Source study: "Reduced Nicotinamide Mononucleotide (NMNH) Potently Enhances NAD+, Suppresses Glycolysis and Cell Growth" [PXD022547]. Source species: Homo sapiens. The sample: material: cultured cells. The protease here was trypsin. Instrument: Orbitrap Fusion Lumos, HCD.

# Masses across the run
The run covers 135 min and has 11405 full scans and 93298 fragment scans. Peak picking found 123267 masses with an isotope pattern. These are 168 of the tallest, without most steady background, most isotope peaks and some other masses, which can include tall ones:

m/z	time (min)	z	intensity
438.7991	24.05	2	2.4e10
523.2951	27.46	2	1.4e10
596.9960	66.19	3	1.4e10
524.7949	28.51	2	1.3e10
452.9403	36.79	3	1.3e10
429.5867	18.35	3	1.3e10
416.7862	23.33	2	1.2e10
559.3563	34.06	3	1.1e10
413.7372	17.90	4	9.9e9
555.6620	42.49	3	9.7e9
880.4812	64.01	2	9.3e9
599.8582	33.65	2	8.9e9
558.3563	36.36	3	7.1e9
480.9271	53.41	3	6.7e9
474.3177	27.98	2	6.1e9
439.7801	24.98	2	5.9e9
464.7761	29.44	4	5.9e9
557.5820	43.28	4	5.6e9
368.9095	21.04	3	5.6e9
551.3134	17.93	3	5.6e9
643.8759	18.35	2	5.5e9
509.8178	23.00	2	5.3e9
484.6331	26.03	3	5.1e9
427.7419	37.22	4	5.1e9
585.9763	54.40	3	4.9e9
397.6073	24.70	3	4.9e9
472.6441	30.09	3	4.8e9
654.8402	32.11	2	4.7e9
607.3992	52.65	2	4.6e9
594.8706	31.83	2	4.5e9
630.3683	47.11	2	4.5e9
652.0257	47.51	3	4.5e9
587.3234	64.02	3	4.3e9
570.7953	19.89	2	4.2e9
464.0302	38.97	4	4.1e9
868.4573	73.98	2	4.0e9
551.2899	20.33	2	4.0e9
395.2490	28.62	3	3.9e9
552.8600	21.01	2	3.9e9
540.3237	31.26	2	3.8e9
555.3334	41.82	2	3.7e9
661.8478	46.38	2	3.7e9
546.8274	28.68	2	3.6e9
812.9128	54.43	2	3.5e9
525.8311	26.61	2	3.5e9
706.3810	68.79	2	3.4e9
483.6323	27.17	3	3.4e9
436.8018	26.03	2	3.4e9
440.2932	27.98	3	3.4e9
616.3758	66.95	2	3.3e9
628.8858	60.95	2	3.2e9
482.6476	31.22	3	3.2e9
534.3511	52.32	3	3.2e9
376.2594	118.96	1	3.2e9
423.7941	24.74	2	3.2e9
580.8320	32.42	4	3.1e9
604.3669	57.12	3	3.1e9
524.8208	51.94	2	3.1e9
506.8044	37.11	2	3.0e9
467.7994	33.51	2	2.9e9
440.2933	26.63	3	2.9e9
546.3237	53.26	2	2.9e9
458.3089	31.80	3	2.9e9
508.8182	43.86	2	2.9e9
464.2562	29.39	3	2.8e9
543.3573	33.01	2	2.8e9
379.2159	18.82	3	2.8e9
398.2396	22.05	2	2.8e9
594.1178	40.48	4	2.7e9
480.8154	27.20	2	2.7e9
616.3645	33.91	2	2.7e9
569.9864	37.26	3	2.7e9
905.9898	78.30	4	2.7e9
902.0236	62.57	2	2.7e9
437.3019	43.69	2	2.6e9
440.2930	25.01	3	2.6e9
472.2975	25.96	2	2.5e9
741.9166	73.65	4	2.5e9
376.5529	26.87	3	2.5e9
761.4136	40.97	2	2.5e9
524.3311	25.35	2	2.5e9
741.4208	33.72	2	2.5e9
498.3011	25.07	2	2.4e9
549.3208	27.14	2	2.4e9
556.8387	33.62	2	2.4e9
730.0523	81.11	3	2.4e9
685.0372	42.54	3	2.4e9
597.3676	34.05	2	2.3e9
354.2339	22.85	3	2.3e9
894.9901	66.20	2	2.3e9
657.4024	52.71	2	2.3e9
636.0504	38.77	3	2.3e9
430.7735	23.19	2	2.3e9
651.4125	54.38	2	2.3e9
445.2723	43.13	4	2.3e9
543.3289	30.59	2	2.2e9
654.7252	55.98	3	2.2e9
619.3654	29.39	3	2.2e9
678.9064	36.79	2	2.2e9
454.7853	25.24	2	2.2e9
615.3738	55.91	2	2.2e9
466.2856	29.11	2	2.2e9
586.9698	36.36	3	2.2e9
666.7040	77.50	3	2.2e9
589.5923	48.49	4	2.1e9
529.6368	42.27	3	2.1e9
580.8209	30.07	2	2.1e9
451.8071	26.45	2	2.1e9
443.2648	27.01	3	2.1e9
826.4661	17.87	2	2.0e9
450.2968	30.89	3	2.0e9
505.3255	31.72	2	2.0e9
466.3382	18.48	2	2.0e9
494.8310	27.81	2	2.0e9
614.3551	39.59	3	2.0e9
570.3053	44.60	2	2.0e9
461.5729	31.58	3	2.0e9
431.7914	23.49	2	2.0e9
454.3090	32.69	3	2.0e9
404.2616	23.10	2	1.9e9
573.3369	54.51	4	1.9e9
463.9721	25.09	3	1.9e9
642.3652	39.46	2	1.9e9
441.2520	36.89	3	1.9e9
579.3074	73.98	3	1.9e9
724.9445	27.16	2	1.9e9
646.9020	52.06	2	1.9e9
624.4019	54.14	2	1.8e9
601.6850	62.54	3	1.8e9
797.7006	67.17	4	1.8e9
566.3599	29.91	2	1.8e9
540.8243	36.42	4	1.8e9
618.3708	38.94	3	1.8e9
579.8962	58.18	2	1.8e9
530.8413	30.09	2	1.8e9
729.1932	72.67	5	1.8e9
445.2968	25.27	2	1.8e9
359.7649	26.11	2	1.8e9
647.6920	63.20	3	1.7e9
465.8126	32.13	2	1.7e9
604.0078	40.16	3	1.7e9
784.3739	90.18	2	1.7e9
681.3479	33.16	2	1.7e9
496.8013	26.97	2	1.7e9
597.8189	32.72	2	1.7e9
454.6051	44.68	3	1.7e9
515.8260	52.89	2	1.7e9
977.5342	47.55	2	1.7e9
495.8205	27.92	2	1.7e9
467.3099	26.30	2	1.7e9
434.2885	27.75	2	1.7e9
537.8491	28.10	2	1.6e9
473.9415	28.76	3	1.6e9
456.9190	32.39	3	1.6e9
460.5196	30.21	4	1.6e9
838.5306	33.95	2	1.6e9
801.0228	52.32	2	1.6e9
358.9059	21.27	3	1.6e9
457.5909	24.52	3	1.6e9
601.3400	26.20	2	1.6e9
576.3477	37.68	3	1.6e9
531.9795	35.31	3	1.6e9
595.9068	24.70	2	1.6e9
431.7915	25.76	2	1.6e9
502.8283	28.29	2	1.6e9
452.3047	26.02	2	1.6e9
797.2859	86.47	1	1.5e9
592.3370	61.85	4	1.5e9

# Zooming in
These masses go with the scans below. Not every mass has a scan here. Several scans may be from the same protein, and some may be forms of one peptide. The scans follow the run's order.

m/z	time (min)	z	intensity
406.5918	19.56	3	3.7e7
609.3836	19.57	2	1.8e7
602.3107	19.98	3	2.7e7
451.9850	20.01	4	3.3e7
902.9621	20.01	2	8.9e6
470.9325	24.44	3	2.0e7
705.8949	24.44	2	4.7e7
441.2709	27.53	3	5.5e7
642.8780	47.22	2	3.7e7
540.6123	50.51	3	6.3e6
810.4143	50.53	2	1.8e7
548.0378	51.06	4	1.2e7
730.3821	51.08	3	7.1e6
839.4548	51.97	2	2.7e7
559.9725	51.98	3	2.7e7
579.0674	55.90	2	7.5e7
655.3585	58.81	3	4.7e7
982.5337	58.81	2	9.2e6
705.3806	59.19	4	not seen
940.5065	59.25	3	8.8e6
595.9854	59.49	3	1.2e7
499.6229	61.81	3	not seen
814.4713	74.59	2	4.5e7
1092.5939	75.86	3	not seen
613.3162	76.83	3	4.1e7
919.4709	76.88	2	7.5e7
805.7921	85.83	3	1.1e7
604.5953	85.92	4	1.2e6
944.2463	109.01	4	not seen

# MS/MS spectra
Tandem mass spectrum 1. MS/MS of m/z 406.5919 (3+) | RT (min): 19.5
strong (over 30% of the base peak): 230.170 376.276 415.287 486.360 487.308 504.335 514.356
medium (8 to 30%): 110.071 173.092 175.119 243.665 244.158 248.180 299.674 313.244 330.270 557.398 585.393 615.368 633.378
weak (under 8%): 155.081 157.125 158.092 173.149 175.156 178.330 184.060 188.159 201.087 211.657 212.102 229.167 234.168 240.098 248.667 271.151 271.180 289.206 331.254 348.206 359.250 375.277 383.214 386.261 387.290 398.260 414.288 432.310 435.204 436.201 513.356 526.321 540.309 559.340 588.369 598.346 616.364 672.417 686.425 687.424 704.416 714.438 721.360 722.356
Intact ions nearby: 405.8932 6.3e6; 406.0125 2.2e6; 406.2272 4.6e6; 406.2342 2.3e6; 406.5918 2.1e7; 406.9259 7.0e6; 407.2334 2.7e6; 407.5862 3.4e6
Interpretation: K[TMT6plex]GVAEQK[TMT6plex], 0.75 or [TMT6plex]-KGVAEQK[TMT6plex], 0.05
Source protein: DNA-dependent protein kinase catalytic subunit (PRKDC, P78527), if the peptide is right
Fragment annotation, assuming the first: {"AE-CO internal": 173.092, "AE internal": 201.087, "tag ion": 230.170, "y2-NH3 2+": 244.158, "a1": 330.270, "y1-NH3": 359.250, "y1": 376.276, "a2": 387.290, "b2-NH3": 398.260, "b2": 415.287, "a3": 486.360, "y2-NH3": 487.308, "y2": 504.335, "b3": 514.356, "a4": 557.398, "b4": 585.393, "y3-H2O": 615.368, "y3": 633.378, "y4": 704.416, "b5": 714.438}

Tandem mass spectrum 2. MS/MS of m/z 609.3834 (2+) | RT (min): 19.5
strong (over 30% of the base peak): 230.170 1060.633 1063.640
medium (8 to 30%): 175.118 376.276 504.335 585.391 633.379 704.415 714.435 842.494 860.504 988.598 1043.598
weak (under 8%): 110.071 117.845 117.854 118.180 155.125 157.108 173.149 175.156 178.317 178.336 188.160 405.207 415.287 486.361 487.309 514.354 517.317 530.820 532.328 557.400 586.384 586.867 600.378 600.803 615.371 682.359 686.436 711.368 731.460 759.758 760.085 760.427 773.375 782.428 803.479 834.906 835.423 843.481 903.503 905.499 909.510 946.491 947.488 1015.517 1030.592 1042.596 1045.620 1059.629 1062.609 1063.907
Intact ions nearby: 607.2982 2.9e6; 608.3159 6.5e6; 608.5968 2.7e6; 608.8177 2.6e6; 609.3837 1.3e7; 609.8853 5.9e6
Interpretation: [TMT6plex]-KGVAEQK[TMT6plex], 0.65 or K[TMT6plex]GVAEQK[TMT6plex], 0.25
Source protein: DNA-dependent protein kinase catalytic subunit (PRKDC, P78527)
Fragment annotation, assuming the first: {"tag ion": 230.170, "y1": 376.276, "b2": 415.287, "a3": 486.361, "y2-NH3": 487.309, "y2": 504.335, "b3": 514.354, "a4": 557.400, "b4": 585.391, "precursor-H2O 2+": 600.378, "y3-H2O": 615.371, "y3": 633.379, "a5": 686.436, "y4": 704.415, "b5": 714.435, "y5": 803.479, "b6": 842.494, "y6-NH3": 843.481, "y6": 860.504}

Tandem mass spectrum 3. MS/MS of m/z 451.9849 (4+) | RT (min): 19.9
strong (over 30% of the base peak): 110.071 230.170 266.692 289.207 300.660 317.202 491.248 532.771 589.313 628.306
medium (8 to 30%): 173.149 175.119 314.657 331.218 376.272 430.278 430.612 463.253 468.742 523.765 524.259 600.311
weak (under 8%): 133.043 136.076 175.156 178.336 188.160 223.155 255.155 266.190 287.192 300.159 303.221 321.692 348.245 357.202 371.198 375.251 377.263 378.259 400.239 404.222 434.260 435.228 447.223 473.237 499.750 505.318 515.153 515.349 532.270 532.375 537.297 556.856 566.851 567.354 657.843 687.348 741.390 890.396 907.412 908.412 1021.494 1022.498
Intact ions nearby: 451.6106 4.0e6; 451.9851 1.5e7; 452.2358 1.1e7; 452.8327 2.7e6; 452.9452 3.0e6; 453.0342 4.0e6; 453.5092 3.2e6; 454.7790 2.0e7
Interpretation: [TMT6plex]-TC[Carbamidomethyl]HIQEC[Carbamidomethyl]DK[TMT6plex]R, 0.99
Source protein: Thrombospondin-1 (THBS1, P07996)
Fragment annotation: {"imm. H": 110.071, "imm. C(cam)": 133.043, "y1": 175.119, "tag ion": 230.170, "y2 2+": 266.692, "a1": 303.221, "b3 2+": 314.657, "b1": 331.218, "b4 2+": 371.198, "y4 2+": 404.222, "b5 2+": 435.228, "a2": 463.253, "y5 2+": 468.742, "b2-H2O": 473.237, "b2": 491.248, "b6 2+": 499.750, "y2-NH3": 515.349, "y6-H2O 2+": 523.765, "y6-NH3 2+": 524.259, "y2": 532.375, "y6 2+": 532.771, "y7 2+": 589.313, "a3": 600.311, "b3": 628.306, "y8 2+": 657.843, "b4": 741.390}

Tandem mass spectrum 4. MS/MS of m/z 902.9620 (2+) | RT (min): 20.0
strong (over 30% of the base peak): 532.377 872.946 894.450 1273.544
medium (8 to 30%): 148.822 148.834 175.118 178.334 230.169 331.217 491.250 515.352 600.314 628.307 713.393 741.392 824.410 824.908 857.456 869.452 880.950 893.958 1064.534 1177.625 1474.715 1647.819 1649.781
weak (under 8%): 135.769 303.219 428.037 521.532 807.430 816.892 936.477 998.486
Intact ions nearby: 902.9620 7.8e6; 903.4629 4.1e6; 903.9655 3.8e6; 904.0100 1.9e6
The same neutral mass as scan 3, at another charge and at about the same time. Shared peaks include scan 3's b1, b2, b3, b4, y1 and y2.
Interpretation: [TMT6plex]-TC[Carbamidomethyl]HIQEC[Carbamidomethyl]DK[TMT6plex]R, 0.99
Source protein: Thrombospondin-1 (THBS1, P07996)
Fragment annotation: {"y1": 175.118, "tag ion": 230.169, "a1": 303.219, "b1": 331.217, "b2": 491.250, "y2-NH3": 515.352, "y2": 532.377, "a3": 600.314, "b3": 628.307, "a4": 713.393, "b4": 741.392, "y4": 807.430, "b5": 869.452, "precursor-H2O 2+": 893.958, "precursor-NH3 2+": 894.450, "y5": 936.477, "b6": 998.486, "y6": 1064.534, "y7": 1177.625, "b8": 1273.544, "y9": 1474.715}

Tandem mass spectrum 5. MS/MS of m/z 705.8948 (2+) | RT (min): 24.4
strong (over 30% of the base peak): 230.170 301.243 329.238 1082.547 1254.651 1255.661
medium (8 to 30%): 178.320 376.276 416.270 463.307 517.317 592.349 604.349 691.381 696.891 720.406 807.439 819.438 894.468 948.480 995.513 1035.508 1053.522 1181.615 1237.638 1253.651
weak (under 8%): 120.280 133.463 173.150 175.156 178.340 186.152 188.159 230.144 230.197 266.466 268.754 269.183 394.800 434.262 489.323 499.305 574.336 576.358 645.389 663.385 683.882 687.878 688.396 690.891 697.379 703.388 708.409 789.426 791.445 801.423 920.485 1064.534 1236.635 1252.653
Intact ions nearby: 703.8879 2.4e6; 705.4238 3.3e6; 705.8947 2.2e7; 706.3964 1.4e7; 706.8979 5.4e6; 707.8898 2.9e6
Interpretation: [TMT6plex]-VSTSSQESK[TMT6plex], 0.99
Source protein: Zinc finger CCCH domain-containing protein 14 (ZC3H14, Q6PJT7)
Fragment annotation: {"tag ion": 230.170, "a1": 301.243, "b1": 329.238, "y1": 376.276, "b2": 416.270, "y2": 463.307, "a3": 489.323, "b3-H2O": 499.305, "b3": 517.317, "y3-H2O": 574.336, "y3": 592.349, "b4": 604.349, "a5": 663.385, "b5": 691.381, "precursor-H2O 2+": 696.891, "precursor-NH3 2+": 697.379, "y4": 720.406, "y5-H2O": 789.426, "a6": 791.445, "b6-H2O": 801.423, "y5": 807.439, "b6": 819.438, "y6": 894.468, "a7": 920.485, "b7": 948.480, "y7": 995.513, "b8": 1035.508, "y8-H2O": 1064.534, "y8": 1082.547}

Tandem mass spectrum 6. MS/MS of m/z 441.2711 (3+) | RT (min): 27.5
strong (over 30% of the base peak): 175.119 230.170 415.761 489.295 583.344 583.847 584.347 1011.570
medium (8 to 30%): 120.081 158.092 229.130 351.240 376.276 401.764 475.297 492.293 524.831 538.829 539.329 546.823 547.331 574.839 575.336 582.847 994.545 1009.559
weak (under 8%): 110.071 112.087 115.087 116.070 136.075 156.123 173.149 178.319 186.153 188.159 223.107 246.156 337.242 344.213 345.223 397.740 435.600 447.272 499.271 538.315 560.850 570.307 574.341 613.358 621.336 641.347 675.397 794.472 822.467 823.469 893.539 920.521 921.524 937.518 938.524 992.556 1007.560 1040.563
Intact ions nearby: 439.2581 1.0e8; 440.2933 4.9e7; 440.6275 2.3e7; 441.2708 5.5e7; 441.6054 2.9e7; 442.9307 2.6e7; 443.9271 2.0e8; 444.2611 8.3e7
Interpretation: [TMT6plex]-NK[TMT6plex]EFVAR, 0.99
Source protein: DNA-dependent protein kinase catalytic subunit (PRKDC, P78527)
Fragment annotation: {"imm. R-NH3": 112.087, "imm. F": 120.081, "y1-NH3": 158.092, "y1": 175.119, "y2-NH3": 229.130, "tag ion": 230.170, "y2": 246.156, "b1": 344.213, "y3": 345.223, "b2 2+": 351.240, "b3 2+": 415.761, "precursor-NH3 3+": 435.600, "b4 2+": 489.295, "y4": 492.293, "b5 2+": 538.829, "b5 2+ isotope": 539.329, "y5": 621.336}

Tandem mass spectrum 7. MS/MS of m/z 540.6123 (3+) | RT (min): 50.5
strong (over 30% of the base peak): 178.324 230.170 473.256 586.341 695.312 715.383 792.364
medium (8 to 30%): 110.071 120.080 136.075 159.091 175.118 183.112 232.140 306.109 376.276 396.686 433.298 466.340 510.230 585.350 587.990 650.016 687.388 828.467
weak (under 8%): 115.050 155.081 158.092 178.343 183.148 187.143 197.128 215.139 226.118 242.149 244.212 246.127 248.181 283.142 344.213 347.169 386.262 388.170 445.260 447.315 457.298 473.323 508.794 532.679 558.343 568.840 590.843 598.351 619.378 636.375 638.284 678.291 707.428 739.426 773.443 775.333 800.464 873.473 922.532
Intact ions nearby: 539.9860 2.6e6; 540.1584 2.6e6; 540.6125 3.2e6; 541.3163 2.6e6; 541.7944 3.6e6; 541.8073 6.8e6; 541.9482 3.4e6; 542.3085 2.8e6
Interpretation: [TMT6plex]-NELEIPGQYDGR, 0.99
Source protein: DNA-dependent protein kinase catalytic subunit (PRKDC, P78527)
Fragment annotation: {"imm. Y": 136.075, "PG internal": 155.081, "y1-NH3": 158.092, "y1": 175.118, "tag ion": 230.170, "y2": 232.140, "PGQ internal": 283.142, "b1": 344.213, "y3": 347.169, "y7-NH3 2+": 388.170, "y7 2+": 396.686, "a2": 445.260, "b2": 473.256, "y4": 510.230, "a3": 558.343, "b3": 586.341, "y5": 638.284, "y6-NH3": 678.291, "a4": 687.388, "y6": 695.312, "b4": 715.383, "y7-NH3": 775.333, "y7": 792.364, "b5": 828.467}

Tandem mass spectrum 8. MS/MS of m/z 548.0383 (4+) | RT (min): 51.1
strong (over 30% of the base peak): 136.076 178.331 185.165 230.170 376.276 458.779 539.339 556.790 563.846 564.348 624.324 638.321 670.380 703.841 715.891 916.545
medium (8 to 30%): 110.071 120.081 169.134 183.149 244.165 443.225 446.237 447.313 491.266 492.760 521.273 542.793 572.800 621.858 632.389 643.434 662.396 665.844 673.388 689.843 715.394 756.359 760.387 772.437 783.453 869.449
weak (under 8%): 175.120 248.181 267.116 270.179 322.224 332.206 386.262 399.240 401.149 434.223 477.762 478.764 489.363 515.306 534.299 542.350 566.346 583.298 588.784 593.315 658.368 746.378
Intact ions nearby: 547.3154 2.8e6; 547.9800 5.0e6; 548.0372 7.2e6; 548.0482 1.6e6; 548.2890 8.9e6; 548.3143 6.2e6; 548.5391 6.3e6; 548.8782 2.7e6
Interpretation: MSGK[TMT6plex]HDVGAYMLMYK[TMT6plex], 0.99
Source protein: DNA-dependent protein kinase catalytic subunit (PRKDC, P78527)
Fragment annotation: {"imm. H": 110.071, "imm. Y": 136.076, "tag ion": 230.170, "y1": 376.276, "b6-H2O 2+": 434.223, "b6 2+": 443.225, "b7 2+": 492.760, "b8 2+": 521.273, "y2": 539.339, "b9 2+": 556.790, "b10 2+": 638.321, "y3": 670.380, "b11 2+": 703.841, "b12 2+": 760.387}

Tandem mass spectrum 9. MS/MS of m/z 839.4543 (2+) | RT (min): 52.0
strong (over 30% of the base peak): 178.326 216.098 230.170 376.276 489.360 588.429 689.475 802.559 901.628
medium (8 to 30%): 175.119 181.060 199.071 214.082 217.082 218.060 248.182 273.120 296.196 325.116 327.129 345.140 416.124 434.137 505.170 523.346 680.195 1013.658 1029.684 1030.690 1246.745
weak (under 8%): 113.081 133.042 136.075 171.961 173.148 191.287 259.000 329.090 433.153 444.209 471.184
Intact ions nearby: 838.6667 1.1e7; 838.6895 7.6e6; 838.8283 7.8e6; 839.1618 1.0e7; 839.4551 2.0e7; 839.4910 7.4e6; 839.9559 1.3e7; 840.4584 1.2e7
Interpretation: SQGC[Carbamidomethyl]SEQVLTVLK[TMT6plex], 0.99
Source protein: DNA-dependent protein kinase catalytic subunit (PRKDC, P78527)
Fragment annotation: {"imm. C(cam)": 133.042, "b2-NH3": 199.071, "b2": 216.098, "SE internal": 217.082, "GC[Carbamidomethyl] internal": 218.060, "tag ion": 230.170, "b3": 273.120, "SEQ-H2O internal": 327.129, "SEQ internal": 345.140, "y1": 376.276, "b4-NH3": 416.124, "b4": 433.153, "GC[Carbamidomethyl]SE internal": 434.137, "SEQV internal": 444.209, "y2": 489.360, "C[Carbamidomethyl]SEQ internal": 505.170, "y3": 588.429, "y4": 689.475, "y5": 802.559, "y6": 901.628, "y7": 1029.684}

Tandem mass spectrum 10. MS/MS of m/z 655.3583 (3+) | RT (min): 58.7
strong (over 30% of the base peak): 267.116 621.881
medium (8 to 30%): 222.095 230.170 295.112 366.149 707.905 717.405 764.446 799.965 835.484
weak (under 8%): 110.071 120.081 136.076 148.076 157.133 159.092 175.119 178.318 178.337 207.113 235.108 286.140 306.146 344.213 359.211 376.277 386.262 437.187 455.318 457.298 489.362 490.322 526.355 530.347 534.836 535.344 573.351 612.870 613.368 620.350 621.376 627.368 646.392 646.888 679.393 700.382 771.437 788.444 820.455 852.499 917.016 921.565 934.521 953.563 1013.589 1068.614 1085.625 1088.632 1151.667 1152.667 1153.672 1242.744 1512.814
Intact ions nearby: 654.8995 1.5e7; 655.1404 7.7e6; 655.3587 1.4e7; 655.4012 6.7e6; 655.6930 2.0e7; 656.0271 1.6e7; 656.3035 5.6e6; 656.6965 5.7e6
Interpretation: MYAALGDPK[TMT6plex]APGLGAFR, 0.99
Source protein: DNA-dependent protein kinase catalytic subunit (PRKDC, P78527)
Fragment annotation: {"imm. F": 120.081, "imm. Y": 136.076, "y1": 175.119, "YA-CO internal": 207.113, "tag ion": 230.170, "YA internal": 235.108, "a2": 267.116, "LGD internal": 286.140, "b2": 295.112, "YAA internal": 306.146, "y7 2+": 359.211, "b3": 366.149, "b4": 437.187, "PK[TMT6plex] internal": 455.318, "PK[TMT6plex]A internal": 526.355, "y9 2+": 573.351, "y10-NH3 2+": 613.368, "y6": 620.350, "y10 2+": 621.881, "GDPK[TMT6plex] internal": 627.368, "y11 2+": 679.393, "y7-NH3": 700.382, "y12 2+": 707.905, "y7": 717.405, "y13 2+": 764.446, "y8": 788.444, "y14 2+": 799.965, "y15 2+": 835.484, "y16 2+": 917.016, "y10": 1242.744}

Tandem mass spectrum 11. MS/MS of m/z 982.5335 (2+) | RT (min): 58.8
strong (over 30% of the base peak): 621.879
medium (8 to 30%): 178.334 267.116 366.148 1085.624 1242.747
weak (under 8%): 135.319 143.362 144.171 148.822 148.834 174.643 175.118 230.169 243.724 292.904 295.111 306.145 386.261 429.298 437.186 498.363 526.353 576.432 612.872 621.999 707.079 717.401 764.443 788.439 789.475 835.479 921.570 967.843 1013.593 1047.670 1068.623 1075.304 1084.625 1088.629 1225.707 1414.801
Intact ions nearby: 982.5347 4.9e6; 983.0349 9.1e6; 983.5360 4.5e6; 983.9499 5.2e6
Same neutral mass as scan 10, in a different charge state and at about the same time. The peaks in common include that scan's b4, y1, y7, y8, y10, y10 2+, y13 2+ and y15 2+.
Interpretation: MYAALGDPK[TMT6plex]APGLGAFR, 0.99
Source protein: DNA-dependent protein kinase catalytic subunit (PRKDC, P78527)
Fragment annotation: {"y1": 175.118, "tag ion": 230.169, "a2": 267.116, "b2": 295.111, "YAA internal": 306.145, "b3": 366.148, "K[TMT6plex]A internal": 429.298, "b4": 437.186, "PK[TMT6plex]A internal": 526.353, "y10 2+": 621.879, "y7": 717.401, "y13 2+": 764.443, "y8": 788.439, "y15 2+": 835.479, "y10-NH3": 1225.707, "y10": 1242.747, "y12": 1414.801}

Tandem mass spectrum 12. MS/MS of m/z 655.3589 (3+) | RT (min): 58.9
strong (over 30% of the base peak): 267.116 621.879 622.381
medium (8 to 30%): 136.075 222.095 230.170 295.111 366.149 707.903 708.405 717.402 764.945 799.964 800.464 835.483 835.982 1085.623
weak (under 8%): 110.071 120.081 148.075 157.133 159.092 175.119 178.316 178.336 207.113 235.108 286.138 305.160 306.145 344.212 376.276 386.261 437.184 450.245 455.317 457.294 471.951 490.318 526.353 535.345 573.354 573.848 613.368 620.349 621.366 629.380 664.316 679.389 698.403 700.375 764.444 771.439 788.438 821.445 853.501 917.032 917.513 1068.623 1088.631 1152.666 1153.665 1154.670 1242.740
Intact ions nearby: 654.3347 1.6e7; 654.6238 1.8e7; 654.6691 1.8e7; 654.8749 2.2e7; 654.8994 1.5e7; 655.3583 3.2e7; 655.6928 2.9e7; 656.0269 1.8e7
Same precursor as scan 10 and at about the same time. Shared peaks include scan 10's y9 2+, y10, y10 2+, y11 2+, y12 2+, y13 2+, y14 2+ and y15 2+.
Interpretation: MYAALGDPK[TMT6plex]APGLGAFR, 0.99
Source protein: DNA-dependent protein kinase catalytic subunit (PRKDC, P78527)
Fragment annotation: {"imm. F": 120.081, "imm. Y": 136.075, "y1": 175.119, "YA-CO internal": 207.113, "tag ion": 230.170, "YA internal": 235.108, "a2": 267.116, "LGD internal": 286.138, "b2": 295.111, "y2-NH3": 305.160, "YAA internal": 306.145, "b3": 366.149, "b4": 437.184, "y4": 450.245, "PK[TMT6plex] internal": 455.317, "PK[TMT6plex]A internal": 526.353, "y9 2+": 573.354, "y10-NH3 2+": 613.368, "y6": 620.349, "y10 2+": 621.879, "y10 2+ isotope": 622.381, "y11 2+": 679.389, "y7-NH3": 700.375, "y12 2+": 707.903, "y12 2+ isotope": 708.405, "y7": 717.402, "y13 2+": 764.444, "y8": 788.438, "y14 2+": 799.964, "y14 2+ isotope": 800.464, "y15 2+": 835.483, "y10": 1242.740}

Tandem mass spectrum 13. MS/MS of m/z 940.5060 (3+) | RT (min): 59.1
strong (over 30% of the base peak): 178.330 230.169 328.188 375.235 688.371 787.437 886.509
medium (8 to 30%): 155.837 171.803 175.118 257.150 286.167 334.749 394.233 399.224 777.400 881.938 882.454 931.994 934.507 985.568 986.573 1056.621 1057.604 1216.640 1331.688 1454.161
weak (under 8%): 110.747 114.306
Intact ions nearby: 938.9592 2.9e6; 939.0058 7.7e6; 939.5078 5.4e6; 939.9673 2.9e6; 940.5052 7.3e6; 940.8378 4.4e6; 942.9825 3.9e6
Interpretation: [TMT6plex]-LSEEVVVAPNQESGMK[TMT6plex]TADSLR at M+1, 0.90
Source protein: Zinc finger CCCH domain-containing protein 14 (ZC3H14, Q6PJT7)
Fragment annotation: {"y1": 175.118, "tag ion": 230.169, "EVV internal": 328.188, "y3": 375.235, "b4": 688.371, "b5": 787.437, "y14 2+": 881.938, "b6": 886.509, "precursor-NH3 3+": 934.507, "b7": 985.568, "b7 isotope": 986.573, "b8": 1056.621}

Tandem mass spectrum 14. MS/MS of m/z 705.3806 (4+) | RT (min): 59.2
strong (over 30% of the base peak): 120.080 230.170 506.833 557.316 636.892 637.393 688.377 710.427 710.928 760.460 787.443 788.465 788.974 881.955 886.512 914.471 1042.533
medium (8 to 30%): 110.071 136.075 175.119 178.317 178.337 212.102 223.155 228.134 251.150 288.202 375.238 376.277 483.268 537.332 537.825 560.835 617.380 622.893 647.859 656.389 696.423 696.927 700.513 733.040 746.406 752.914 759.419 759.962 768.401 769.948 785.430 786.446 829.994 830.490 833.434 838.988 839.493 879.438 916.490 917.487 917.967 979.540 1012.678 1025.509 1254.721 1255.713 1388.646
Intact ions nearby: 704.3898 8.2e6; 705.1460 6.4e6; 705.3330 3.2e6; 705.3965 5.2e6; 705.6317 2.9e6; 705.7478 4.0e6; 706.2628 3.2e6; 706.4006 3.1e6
Interpretation: [TMT6plex]-LSEEVVVAPNQESGMK[TMT6plex]TADSLR, 0.90
Source protein: Zinc finger CCCH domain-containing protein 14 (ZC3H14, Q6PJT7)
Fragment annotation: {"y1": 175.119, "tag ion": 230.170, "y2": 288.202, "y3": 375.238, "y10 2+": 647.859, "b4": 688.377, "b5": 787.443, "y13 2+": 833.434, "y14 2+": 881.955, "b6": 886.512, "y15 2+": 917.487}

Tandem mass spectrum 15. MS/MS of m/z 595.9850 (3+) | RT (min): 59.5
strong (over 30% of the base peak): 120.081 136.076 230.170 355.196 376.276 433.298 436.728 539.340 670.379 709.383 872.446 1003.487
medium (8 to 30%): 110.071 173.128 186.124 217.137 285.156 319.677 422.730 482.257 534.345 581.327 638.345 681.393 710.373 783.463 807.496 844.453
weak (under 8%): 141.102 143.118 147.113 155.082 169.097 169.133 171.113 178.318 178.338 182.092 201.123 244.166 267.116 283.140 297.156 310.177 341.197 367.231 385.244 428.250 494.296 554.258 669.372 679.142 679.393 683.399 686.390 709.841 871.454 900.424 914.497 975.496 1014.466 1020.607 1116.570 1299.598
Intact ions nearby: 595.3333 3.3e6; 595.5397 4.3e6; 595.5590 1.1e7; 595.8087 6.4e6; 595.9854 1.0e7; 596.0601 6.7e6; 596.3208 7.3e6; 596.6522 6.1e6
Relative to scan 8, this peptide measures about 403.19 Da lighter. Recurring here: that scan's y1, y2 and y3. Moved by the same mass, divided by the ion's charge: that scan's b8 2+ to 319.677 (b4 2+ here), b9 2+ to 355.196 (b5 2+ here), b10 2+ to 436.728 (b6 2+ here).
Interpretation: [TMT6plex]-HDVGAYMLMYK[TMT6plex], 0.99
Source protein: DNA-dependent protein kinase catalytic subunit (PRKDC, P78527)
Fragment annotation: {"imm. H": 110.071, "imm. Y": 136.076, "tag ion": 230.170, "b4 2+": 319.677, "b5 2+": 355.196, "b1": 367.231, "y1": 376.276, "b6 2+": 436.728, "b2": 482.257, "y2": 539.340, "b3": 581.327, "b4": 638.345, "y3": 670.379, "a5": 681.393, "b5": 709.383, "y4": 783.463, "a6": 844.453, "b6": 872.446, "y5": 914.497, "a7": 975.496, "b7": 1003.487, "b8": 1116.570}

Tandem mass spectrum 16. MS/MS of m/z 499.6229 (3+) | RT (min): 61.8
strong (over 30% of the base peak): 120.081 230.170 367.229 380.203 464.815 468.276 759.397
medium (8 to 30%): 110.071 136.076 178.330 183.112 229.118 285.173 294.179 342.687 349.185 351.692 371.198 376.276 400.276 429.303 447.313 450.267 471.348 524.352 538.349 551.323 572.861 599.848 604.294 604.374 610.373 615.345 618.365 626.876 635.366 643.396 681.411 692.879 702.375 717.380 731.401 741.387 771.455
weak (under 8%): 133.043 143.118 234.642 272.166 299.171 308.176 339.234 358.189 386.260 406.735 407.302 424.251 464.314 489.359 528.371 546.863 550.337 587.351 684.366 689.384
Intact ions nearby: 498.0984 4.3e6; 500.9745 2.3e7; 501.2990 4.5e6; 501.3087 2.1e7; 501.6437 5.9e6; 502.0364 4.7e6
Interpretation: [TMT6plex]-MENLVAYAK[TMT6plex], 0.90
Source protein: CREB-binding protein (CREBBP, Q92793)
Fragment annotation: {"imm. Y": 136.076, "tag ion": 230.170, "y1": 376.276, "y2-H2O": 429.303, "y2": 447.313, "b3": 604.294, "y3": 610.373, "y4": 681.411, "a4": 689.384, "b4": 717.380}

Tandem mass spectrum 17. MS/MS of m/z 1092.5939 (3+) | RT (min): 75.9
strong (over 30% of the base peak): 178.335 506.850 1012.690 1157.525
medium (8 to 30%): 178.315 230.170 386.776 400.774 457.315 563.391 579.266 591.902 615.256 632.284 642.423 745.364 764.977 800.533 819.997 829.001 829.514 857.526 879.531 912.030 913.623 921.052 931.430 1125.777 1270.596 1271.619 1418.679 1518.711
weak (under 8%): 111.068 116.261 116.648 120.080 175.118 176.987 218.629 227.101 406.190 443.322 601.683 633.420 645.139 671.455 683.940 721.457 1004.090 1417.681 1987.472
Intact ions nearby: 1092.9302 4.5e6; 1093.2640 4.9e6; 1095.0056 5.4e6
Interpretation: [TMT6plex]-K[TMT6plex]NVLVIGTTGSQTTFLPEGELPEC[Carbamidomethyl]AR, 0.99
Source protein: Protein DDI1 homolog 2 (DDI2, Q5TDH0)
Fragment annotation: {"imm. F": 120.080, "y1": 175.118, "PE internal": 227.101, "tag ion": 230.170, "b3 2+": 400.774, "y3": 406.190, "b4 2+": 457.315, "b5 2+": 506.850, "b6 2+": 563.391, "y10 2+": 579.266, "b7 2+": 591.902, "y5-NH3": 615.256, "y5": 632.284, "b8-H2O 2+": 633.420, "b8 2+": 642.423, "b9-H2O 2+": 683.940, "b10 2+": 721.457, "y6": 745.364, "b11 2+": 764.977, "b3": 800.533, "b12-H2O 2+": 819.997, "b12 2+": 829.001, "b13 2+": 879.531, "b4": 913.623, "b14-H2O 2+": 921.052, "y8": 931.430, "b5": 1012.690, "b6": 1125.777, "y10": 1157.525, "y11": 1270.596, "y12": 1417.681, "y12 isotope": 1418.679, "y13": 1518.711}

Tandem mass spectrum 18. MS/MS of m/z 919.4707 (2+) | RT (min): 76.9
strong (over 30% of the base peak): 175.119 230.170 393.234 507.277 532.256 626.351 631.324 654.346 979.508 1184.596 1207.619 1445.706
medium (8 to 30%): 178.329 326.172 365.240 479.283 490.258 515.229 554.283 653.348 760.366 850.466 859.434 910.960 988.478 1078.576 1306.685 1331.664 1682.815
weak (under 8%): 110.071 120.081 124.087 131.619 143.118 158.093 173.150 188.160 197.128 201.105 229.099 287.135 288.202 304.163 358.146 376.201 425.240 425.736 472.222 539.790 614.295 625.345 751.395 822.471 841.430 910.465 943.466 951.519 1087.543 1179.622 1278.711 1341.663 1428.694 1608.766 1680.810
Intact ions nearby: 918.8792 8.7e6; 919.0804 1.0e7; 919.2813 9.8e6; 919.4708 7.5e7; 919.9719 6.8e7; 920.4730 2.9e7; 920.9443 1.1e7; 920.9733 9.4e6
Interpretation: [TMT6plex]-YNFPVEVEVPMER, 0.99
Source protein: DNA-dependent protein kinase catalytic subunit (PRKDC, P78527)
Fragment annotation: {"imm. F": 120.081, "y1-NH3": 158.093, "y1": 175.119, "PV internal": 197.128, "PM-CO internal": 201.105, "PM internal": 229.099, "tag ion": 230.170, "y2-NH3": 287.135, "y2": 304.163, "PVE internal": 326.172, "PME internal": 358.146, "a1": 365.240, "b1": 393.234, "PVEV internal": 425.240, "a2": 479.283, "b2": 507.277, "y4-NH3": 515.229, "y4": 532.256, "PVEVE internal": 554.283, "y5-NH3": 614.295, "a3": 626.351, "y5": 631.324, "PVEVEV internal": 653.348, "b3": 654.346, "b4": 751.395, "y6": 760.366, "a5": 822.471, "y7-H2O": 841.430, "b5": 850.466, "y7": 859.434, "precursor-H2O 2+": 910.465, "precursor-NH3 2+": 910.960, "a6": 951.519, "b6": 979.508, "y8": 988.478, "b7": 1078.576, "y9": 1087.543, "a8": 1179.622, "y10": 1184.596, "b8": 1207.619, "b9": 1306.685, "y11": 1331.664, "y12-NH3": 1428.694, "y12": 1445.706}

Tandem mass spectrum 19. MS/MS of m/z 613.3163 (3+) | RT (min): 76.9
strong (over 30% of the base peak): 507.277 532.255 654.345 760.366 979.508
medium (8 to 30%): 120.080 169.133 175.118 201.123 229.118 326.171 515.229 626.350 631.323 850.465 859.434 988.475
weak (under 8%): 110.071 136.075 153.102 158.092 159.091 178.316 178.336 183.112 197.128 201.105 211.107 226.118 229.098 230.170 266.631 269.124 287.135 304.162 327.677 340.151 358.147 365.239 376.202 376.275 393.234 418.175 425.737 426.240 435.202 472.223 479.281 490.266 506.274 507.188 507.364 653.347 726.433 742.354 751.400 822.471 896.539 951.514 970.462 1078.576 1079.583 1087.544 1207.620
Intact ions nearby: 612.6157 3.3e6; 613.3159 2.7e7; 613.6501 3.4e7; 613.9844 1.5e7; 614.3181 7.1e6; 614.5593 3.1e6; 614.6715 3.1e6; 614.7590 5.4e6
The same neutral mass as scan 18, in a different charge state and at about the same time. The peaks in common include scan 18's y1, y2, y4, y5, y6, y7, y8 and y9.
Interpretation: [TMT6plex]-YNFPVEVEVPMER, 0.99
Source protein: DNA-dependent protein kinase catalytic subunit (PRKDC, P78527)
Fragment annotation: {"imm. F": 120.080, "imm. Y": 136.075, "y1-NH3": 158.092, "PV-CO internal": 169.133, "y1": 175.118, "PV internal": 197.128, "VE-CO internal": 201.123, "VE-H2O internal": 211.107, "VE internal": 229.118, "tag ion": 230.170, "y4 2+": 266.631, "y2-NH3": 287.135, "y2": 304.162, "PVE internal": 326.171, "a1": 365.239, "b1": 393.234, "y3-NH3": 418.175, "y3": 435.202, "a2": 479.281, "b2": 507.277, "y4-NH3": 515.229, "y4": 532.255, "a3": 626.350, "y5": 631.323, "PVEVEV internal": 653.347, "b3": 654.345, "y6-H2O": 742.354, "b4": 751.400, "y6": 760.366, "a5": 822.471, "b5": 850.465, "y7": 859.434, "a6": 951.514, "y8-H2O": 970.462, "b6": 979.508, "y8": 988.475, "b7": 1078.576, "b7 isotope": 1079.583, "y9": 1087.544, "b8": 1207.620}

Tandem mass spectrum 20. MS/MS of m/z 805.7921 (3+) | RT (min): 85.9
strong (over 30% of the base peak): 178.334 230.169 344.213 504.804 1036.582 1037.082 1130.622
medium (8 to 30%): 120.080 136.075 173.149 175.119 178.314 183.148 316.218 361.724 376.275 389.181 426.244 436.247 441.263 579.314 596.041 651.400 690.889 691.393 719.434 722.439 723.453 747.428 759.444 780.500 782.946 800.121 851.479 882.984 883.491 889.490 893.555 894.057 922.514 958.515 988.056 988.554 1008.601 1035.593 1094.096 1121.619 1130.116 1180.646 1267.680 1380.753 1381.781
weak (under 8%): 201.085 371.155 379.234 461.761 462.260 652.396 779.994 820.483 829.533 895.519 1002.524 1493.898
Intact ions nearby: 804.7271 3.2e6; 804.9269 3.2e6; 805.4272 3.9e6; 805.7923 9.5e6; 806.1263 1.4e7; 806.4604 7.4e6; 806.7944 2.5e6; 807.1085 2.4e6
Interpretation: [TMT6plex]-NPPLAEALLSGDLEK[TMT6plex]FSR, 0.99
Source protein: Protein DDI1 homolog 2 (DDI2, Q5TDH0)
Fragment annotation: {"imm. F": 120.080, "y1": 175.119, "AE internal": 201.085, "tag ion": 230.169, "a1": 316.218, "b1": 344.213, "PPLA internal": 379.234, "b2": 441.263, "y6 2+": 504.804, "PPLAEA internal": 579.314, "b4": 651.400, "y10 2+": 690.889, "y17 3+": 691.393, "b5": 722.439, "y11 2+": 747.428, "y12 2+": 782.946, "precursor-NH3 3+": 800.121, "b6": 851.479, "y14 2+": 882.984, "y14 2+ isotope": 883.491, "y5": 895.519, "b7": 922.514, "y16 2+": 988.056, "y16 2+ isotope": 988.554, "y6": 1008.601, "b8": 1035.593, "y17 2+": 1036.582, "y17 2+ isotope": 1037.082, "y8": 1180.646, "y9": 1267.680, "y10": 1380.753}

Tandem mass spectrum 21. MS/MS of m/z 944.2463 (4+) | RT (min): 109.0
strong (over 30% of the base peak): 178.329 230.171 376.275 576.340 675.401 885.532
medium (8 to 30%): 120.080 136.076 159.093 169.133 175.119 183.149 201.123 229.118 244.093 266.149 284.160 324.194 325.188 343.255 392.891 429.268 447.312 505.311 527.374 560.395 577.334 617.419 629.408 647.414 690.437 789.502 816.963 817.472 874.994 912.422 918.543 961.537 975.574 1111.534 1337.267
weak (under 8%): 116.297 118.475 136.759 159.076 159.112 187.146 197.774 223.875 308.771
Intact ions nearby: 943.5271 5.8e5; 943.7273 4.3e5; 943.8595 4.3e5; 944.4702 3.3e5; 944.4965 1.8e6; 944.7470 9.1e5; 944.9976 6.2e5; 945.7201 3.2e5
Interpretation: [TMT6plex]-LLAYVEGFQEDLNTTFNQLTQSASEQGLAK[TMT6plex], 0.90
Source protein: Gem-associated protein 4 (GEMIN4, P57678)
Fragment annotation: {"imm. F": 120.080, "imm. Y": 136.076, "tag ion": 230.171, "b1": 343.255, "y1": 376.275, "y2": 447.312, "b3": 527.374, "y3": 560.395, "y4": 617.419, "b4": 690.437, "b5": 789.502, "b6": 918.543, "y7": 961.537, "b7": 975.574}

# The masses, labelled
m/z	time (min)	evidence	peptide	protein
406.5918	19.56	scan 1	K[TMT6plex]GVAEQK[TMT6plex] (uncertain)	PRKDC, if the peptide is right
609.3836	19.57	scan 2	[TMT6plex]-KGVAEQK[TMT6plex] (site uncertain)	PRKDC
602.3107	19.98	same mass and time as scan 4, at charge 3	[TMT6plex]-TC[Carbamidomethyl]HIQEC[Carbamidomethyl]DK[TMT6plex]R	THBS1
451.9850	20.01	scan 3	[TMT6plex]-TC[Carbamidomethyl]HIQEC[Carbamidomethyl]DK[TMT6plex]R	THBS1
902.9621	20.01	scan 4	[TMT6plex]-TC[Carbamidomethyl]HIQEC[Carbamidomethyl]DK[TMT6plex]R	THBS1
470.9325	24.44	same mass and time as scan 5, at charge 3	[TMT6plex]-VSTSSQESK[TMT6plex]	ZC3H14
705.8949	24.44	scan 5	[TMT6plex]-VSTSSQESK[TMT6plex]	ZC3H14
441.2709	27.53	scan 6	[TMT6plex]-NK[TMT6plex]EFVAR	PRKDC
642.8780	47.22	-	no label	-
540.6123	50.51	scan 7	[TMT6plex]-NELEIPGQYDGR	PRKDC
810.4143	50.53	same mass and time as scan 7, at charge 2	[TMT6plex]-NELEIPGQYDGR	PRKDC
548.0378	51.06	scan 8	MSGK[TMT6plex]HDVGAYMLMYK[TMT6plex]	PRKDC
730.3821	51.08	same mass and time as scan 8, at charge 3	MSGK[TMT6plex]HDVGAYMLMYK[TMT6plex]	PRKDC
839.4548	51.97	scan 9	SQGC[Carbamidomethyl]SEQVLTVLK[TMT6plex]	PRKDC
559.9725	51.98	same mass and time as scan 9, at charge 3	SQGC[Carbamidomethyl]SEQVLTVLK[TMT6plex]	PRKDC
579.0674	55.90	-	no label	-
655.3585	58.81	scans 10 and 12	MYAALGDPK[TMT6plex]APGLGAFR	PRKDC
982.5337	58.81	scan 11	MYAALGDPK[TMT6plex]APGLGAFR	PRKDC
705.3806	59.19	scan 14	[TMT6plex]-LSEEVVVAPNQESGMK[TMT6plex]TADSLR	ZC3H14
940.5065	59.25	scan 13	[TMT6plex]-LSEEVVVAPNQESGMK[TMT6plex]TADSLR at M+1	ZC3H14
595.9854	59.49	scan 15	[TMT6plex]-HDVGAYMLMYK[TMT6plex]	PRKDC
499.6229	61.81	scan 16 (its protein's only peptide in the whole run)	[TMT6plex]-MENLVAYAK[TMT6plex]	CREBBP (rests on one peptide)
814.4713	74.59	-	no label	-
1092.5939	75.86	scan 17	[TMT6plex]-K[TMT6plex]NVLVIGTTGSQTTFLPEGELPEC[Carbamidomethyl]AR	DDI2
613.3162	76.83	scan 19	[TMT6plex]-YNFPVEVEVPMER	PRKDC
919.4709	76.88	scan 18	[TMT6plex]-YNFPVEVEVPMER	PRKDC
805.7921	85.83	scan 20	[TMT6plex]-NPPLAEALLSGDLEK[TMT6plex]FSR	DDI2
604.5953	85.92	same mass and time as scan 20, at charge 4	[TMT6plex]-NPPLAEALLSGDLEK[TMT6plex]FSR	DDI2
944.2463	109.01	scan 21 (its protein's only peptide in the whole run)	[TMT6plex]-LLAYVEGFQEDLNTTFNQLTQSASEQGLAK[TMT6plex]	GEMIN4 (rests on one peptide)

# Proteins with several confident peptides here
- Scans 2, 6, 7, 8, 9, 10, 11, 12, 15, 18 and 19: 8 peptides of DNA-dependent protein kinase catalytic subunit (PRKDC, P78527). These scans cover residues 1988-2000, 2746-2752, 3290-3302, 3551-3557, 3613-3629, 3697-3708 and 3846-3860 of its 4128 residues. Scan 1 may belong here too.
- Scans 5, 13 and 14: 2 peptides of Zinc finger CCCH domain-containing protein 14 (ZC3H14, Q6PJT7). These scans cover residues 131-139 and 474-495 of its 736 residues.
- Scans 17 and 20: 2 peptides of Protein DDI1 homolog 2 (DDI2, Q5TDH0). These scans cover residues 156-173 and 338-363 of its 399 residues.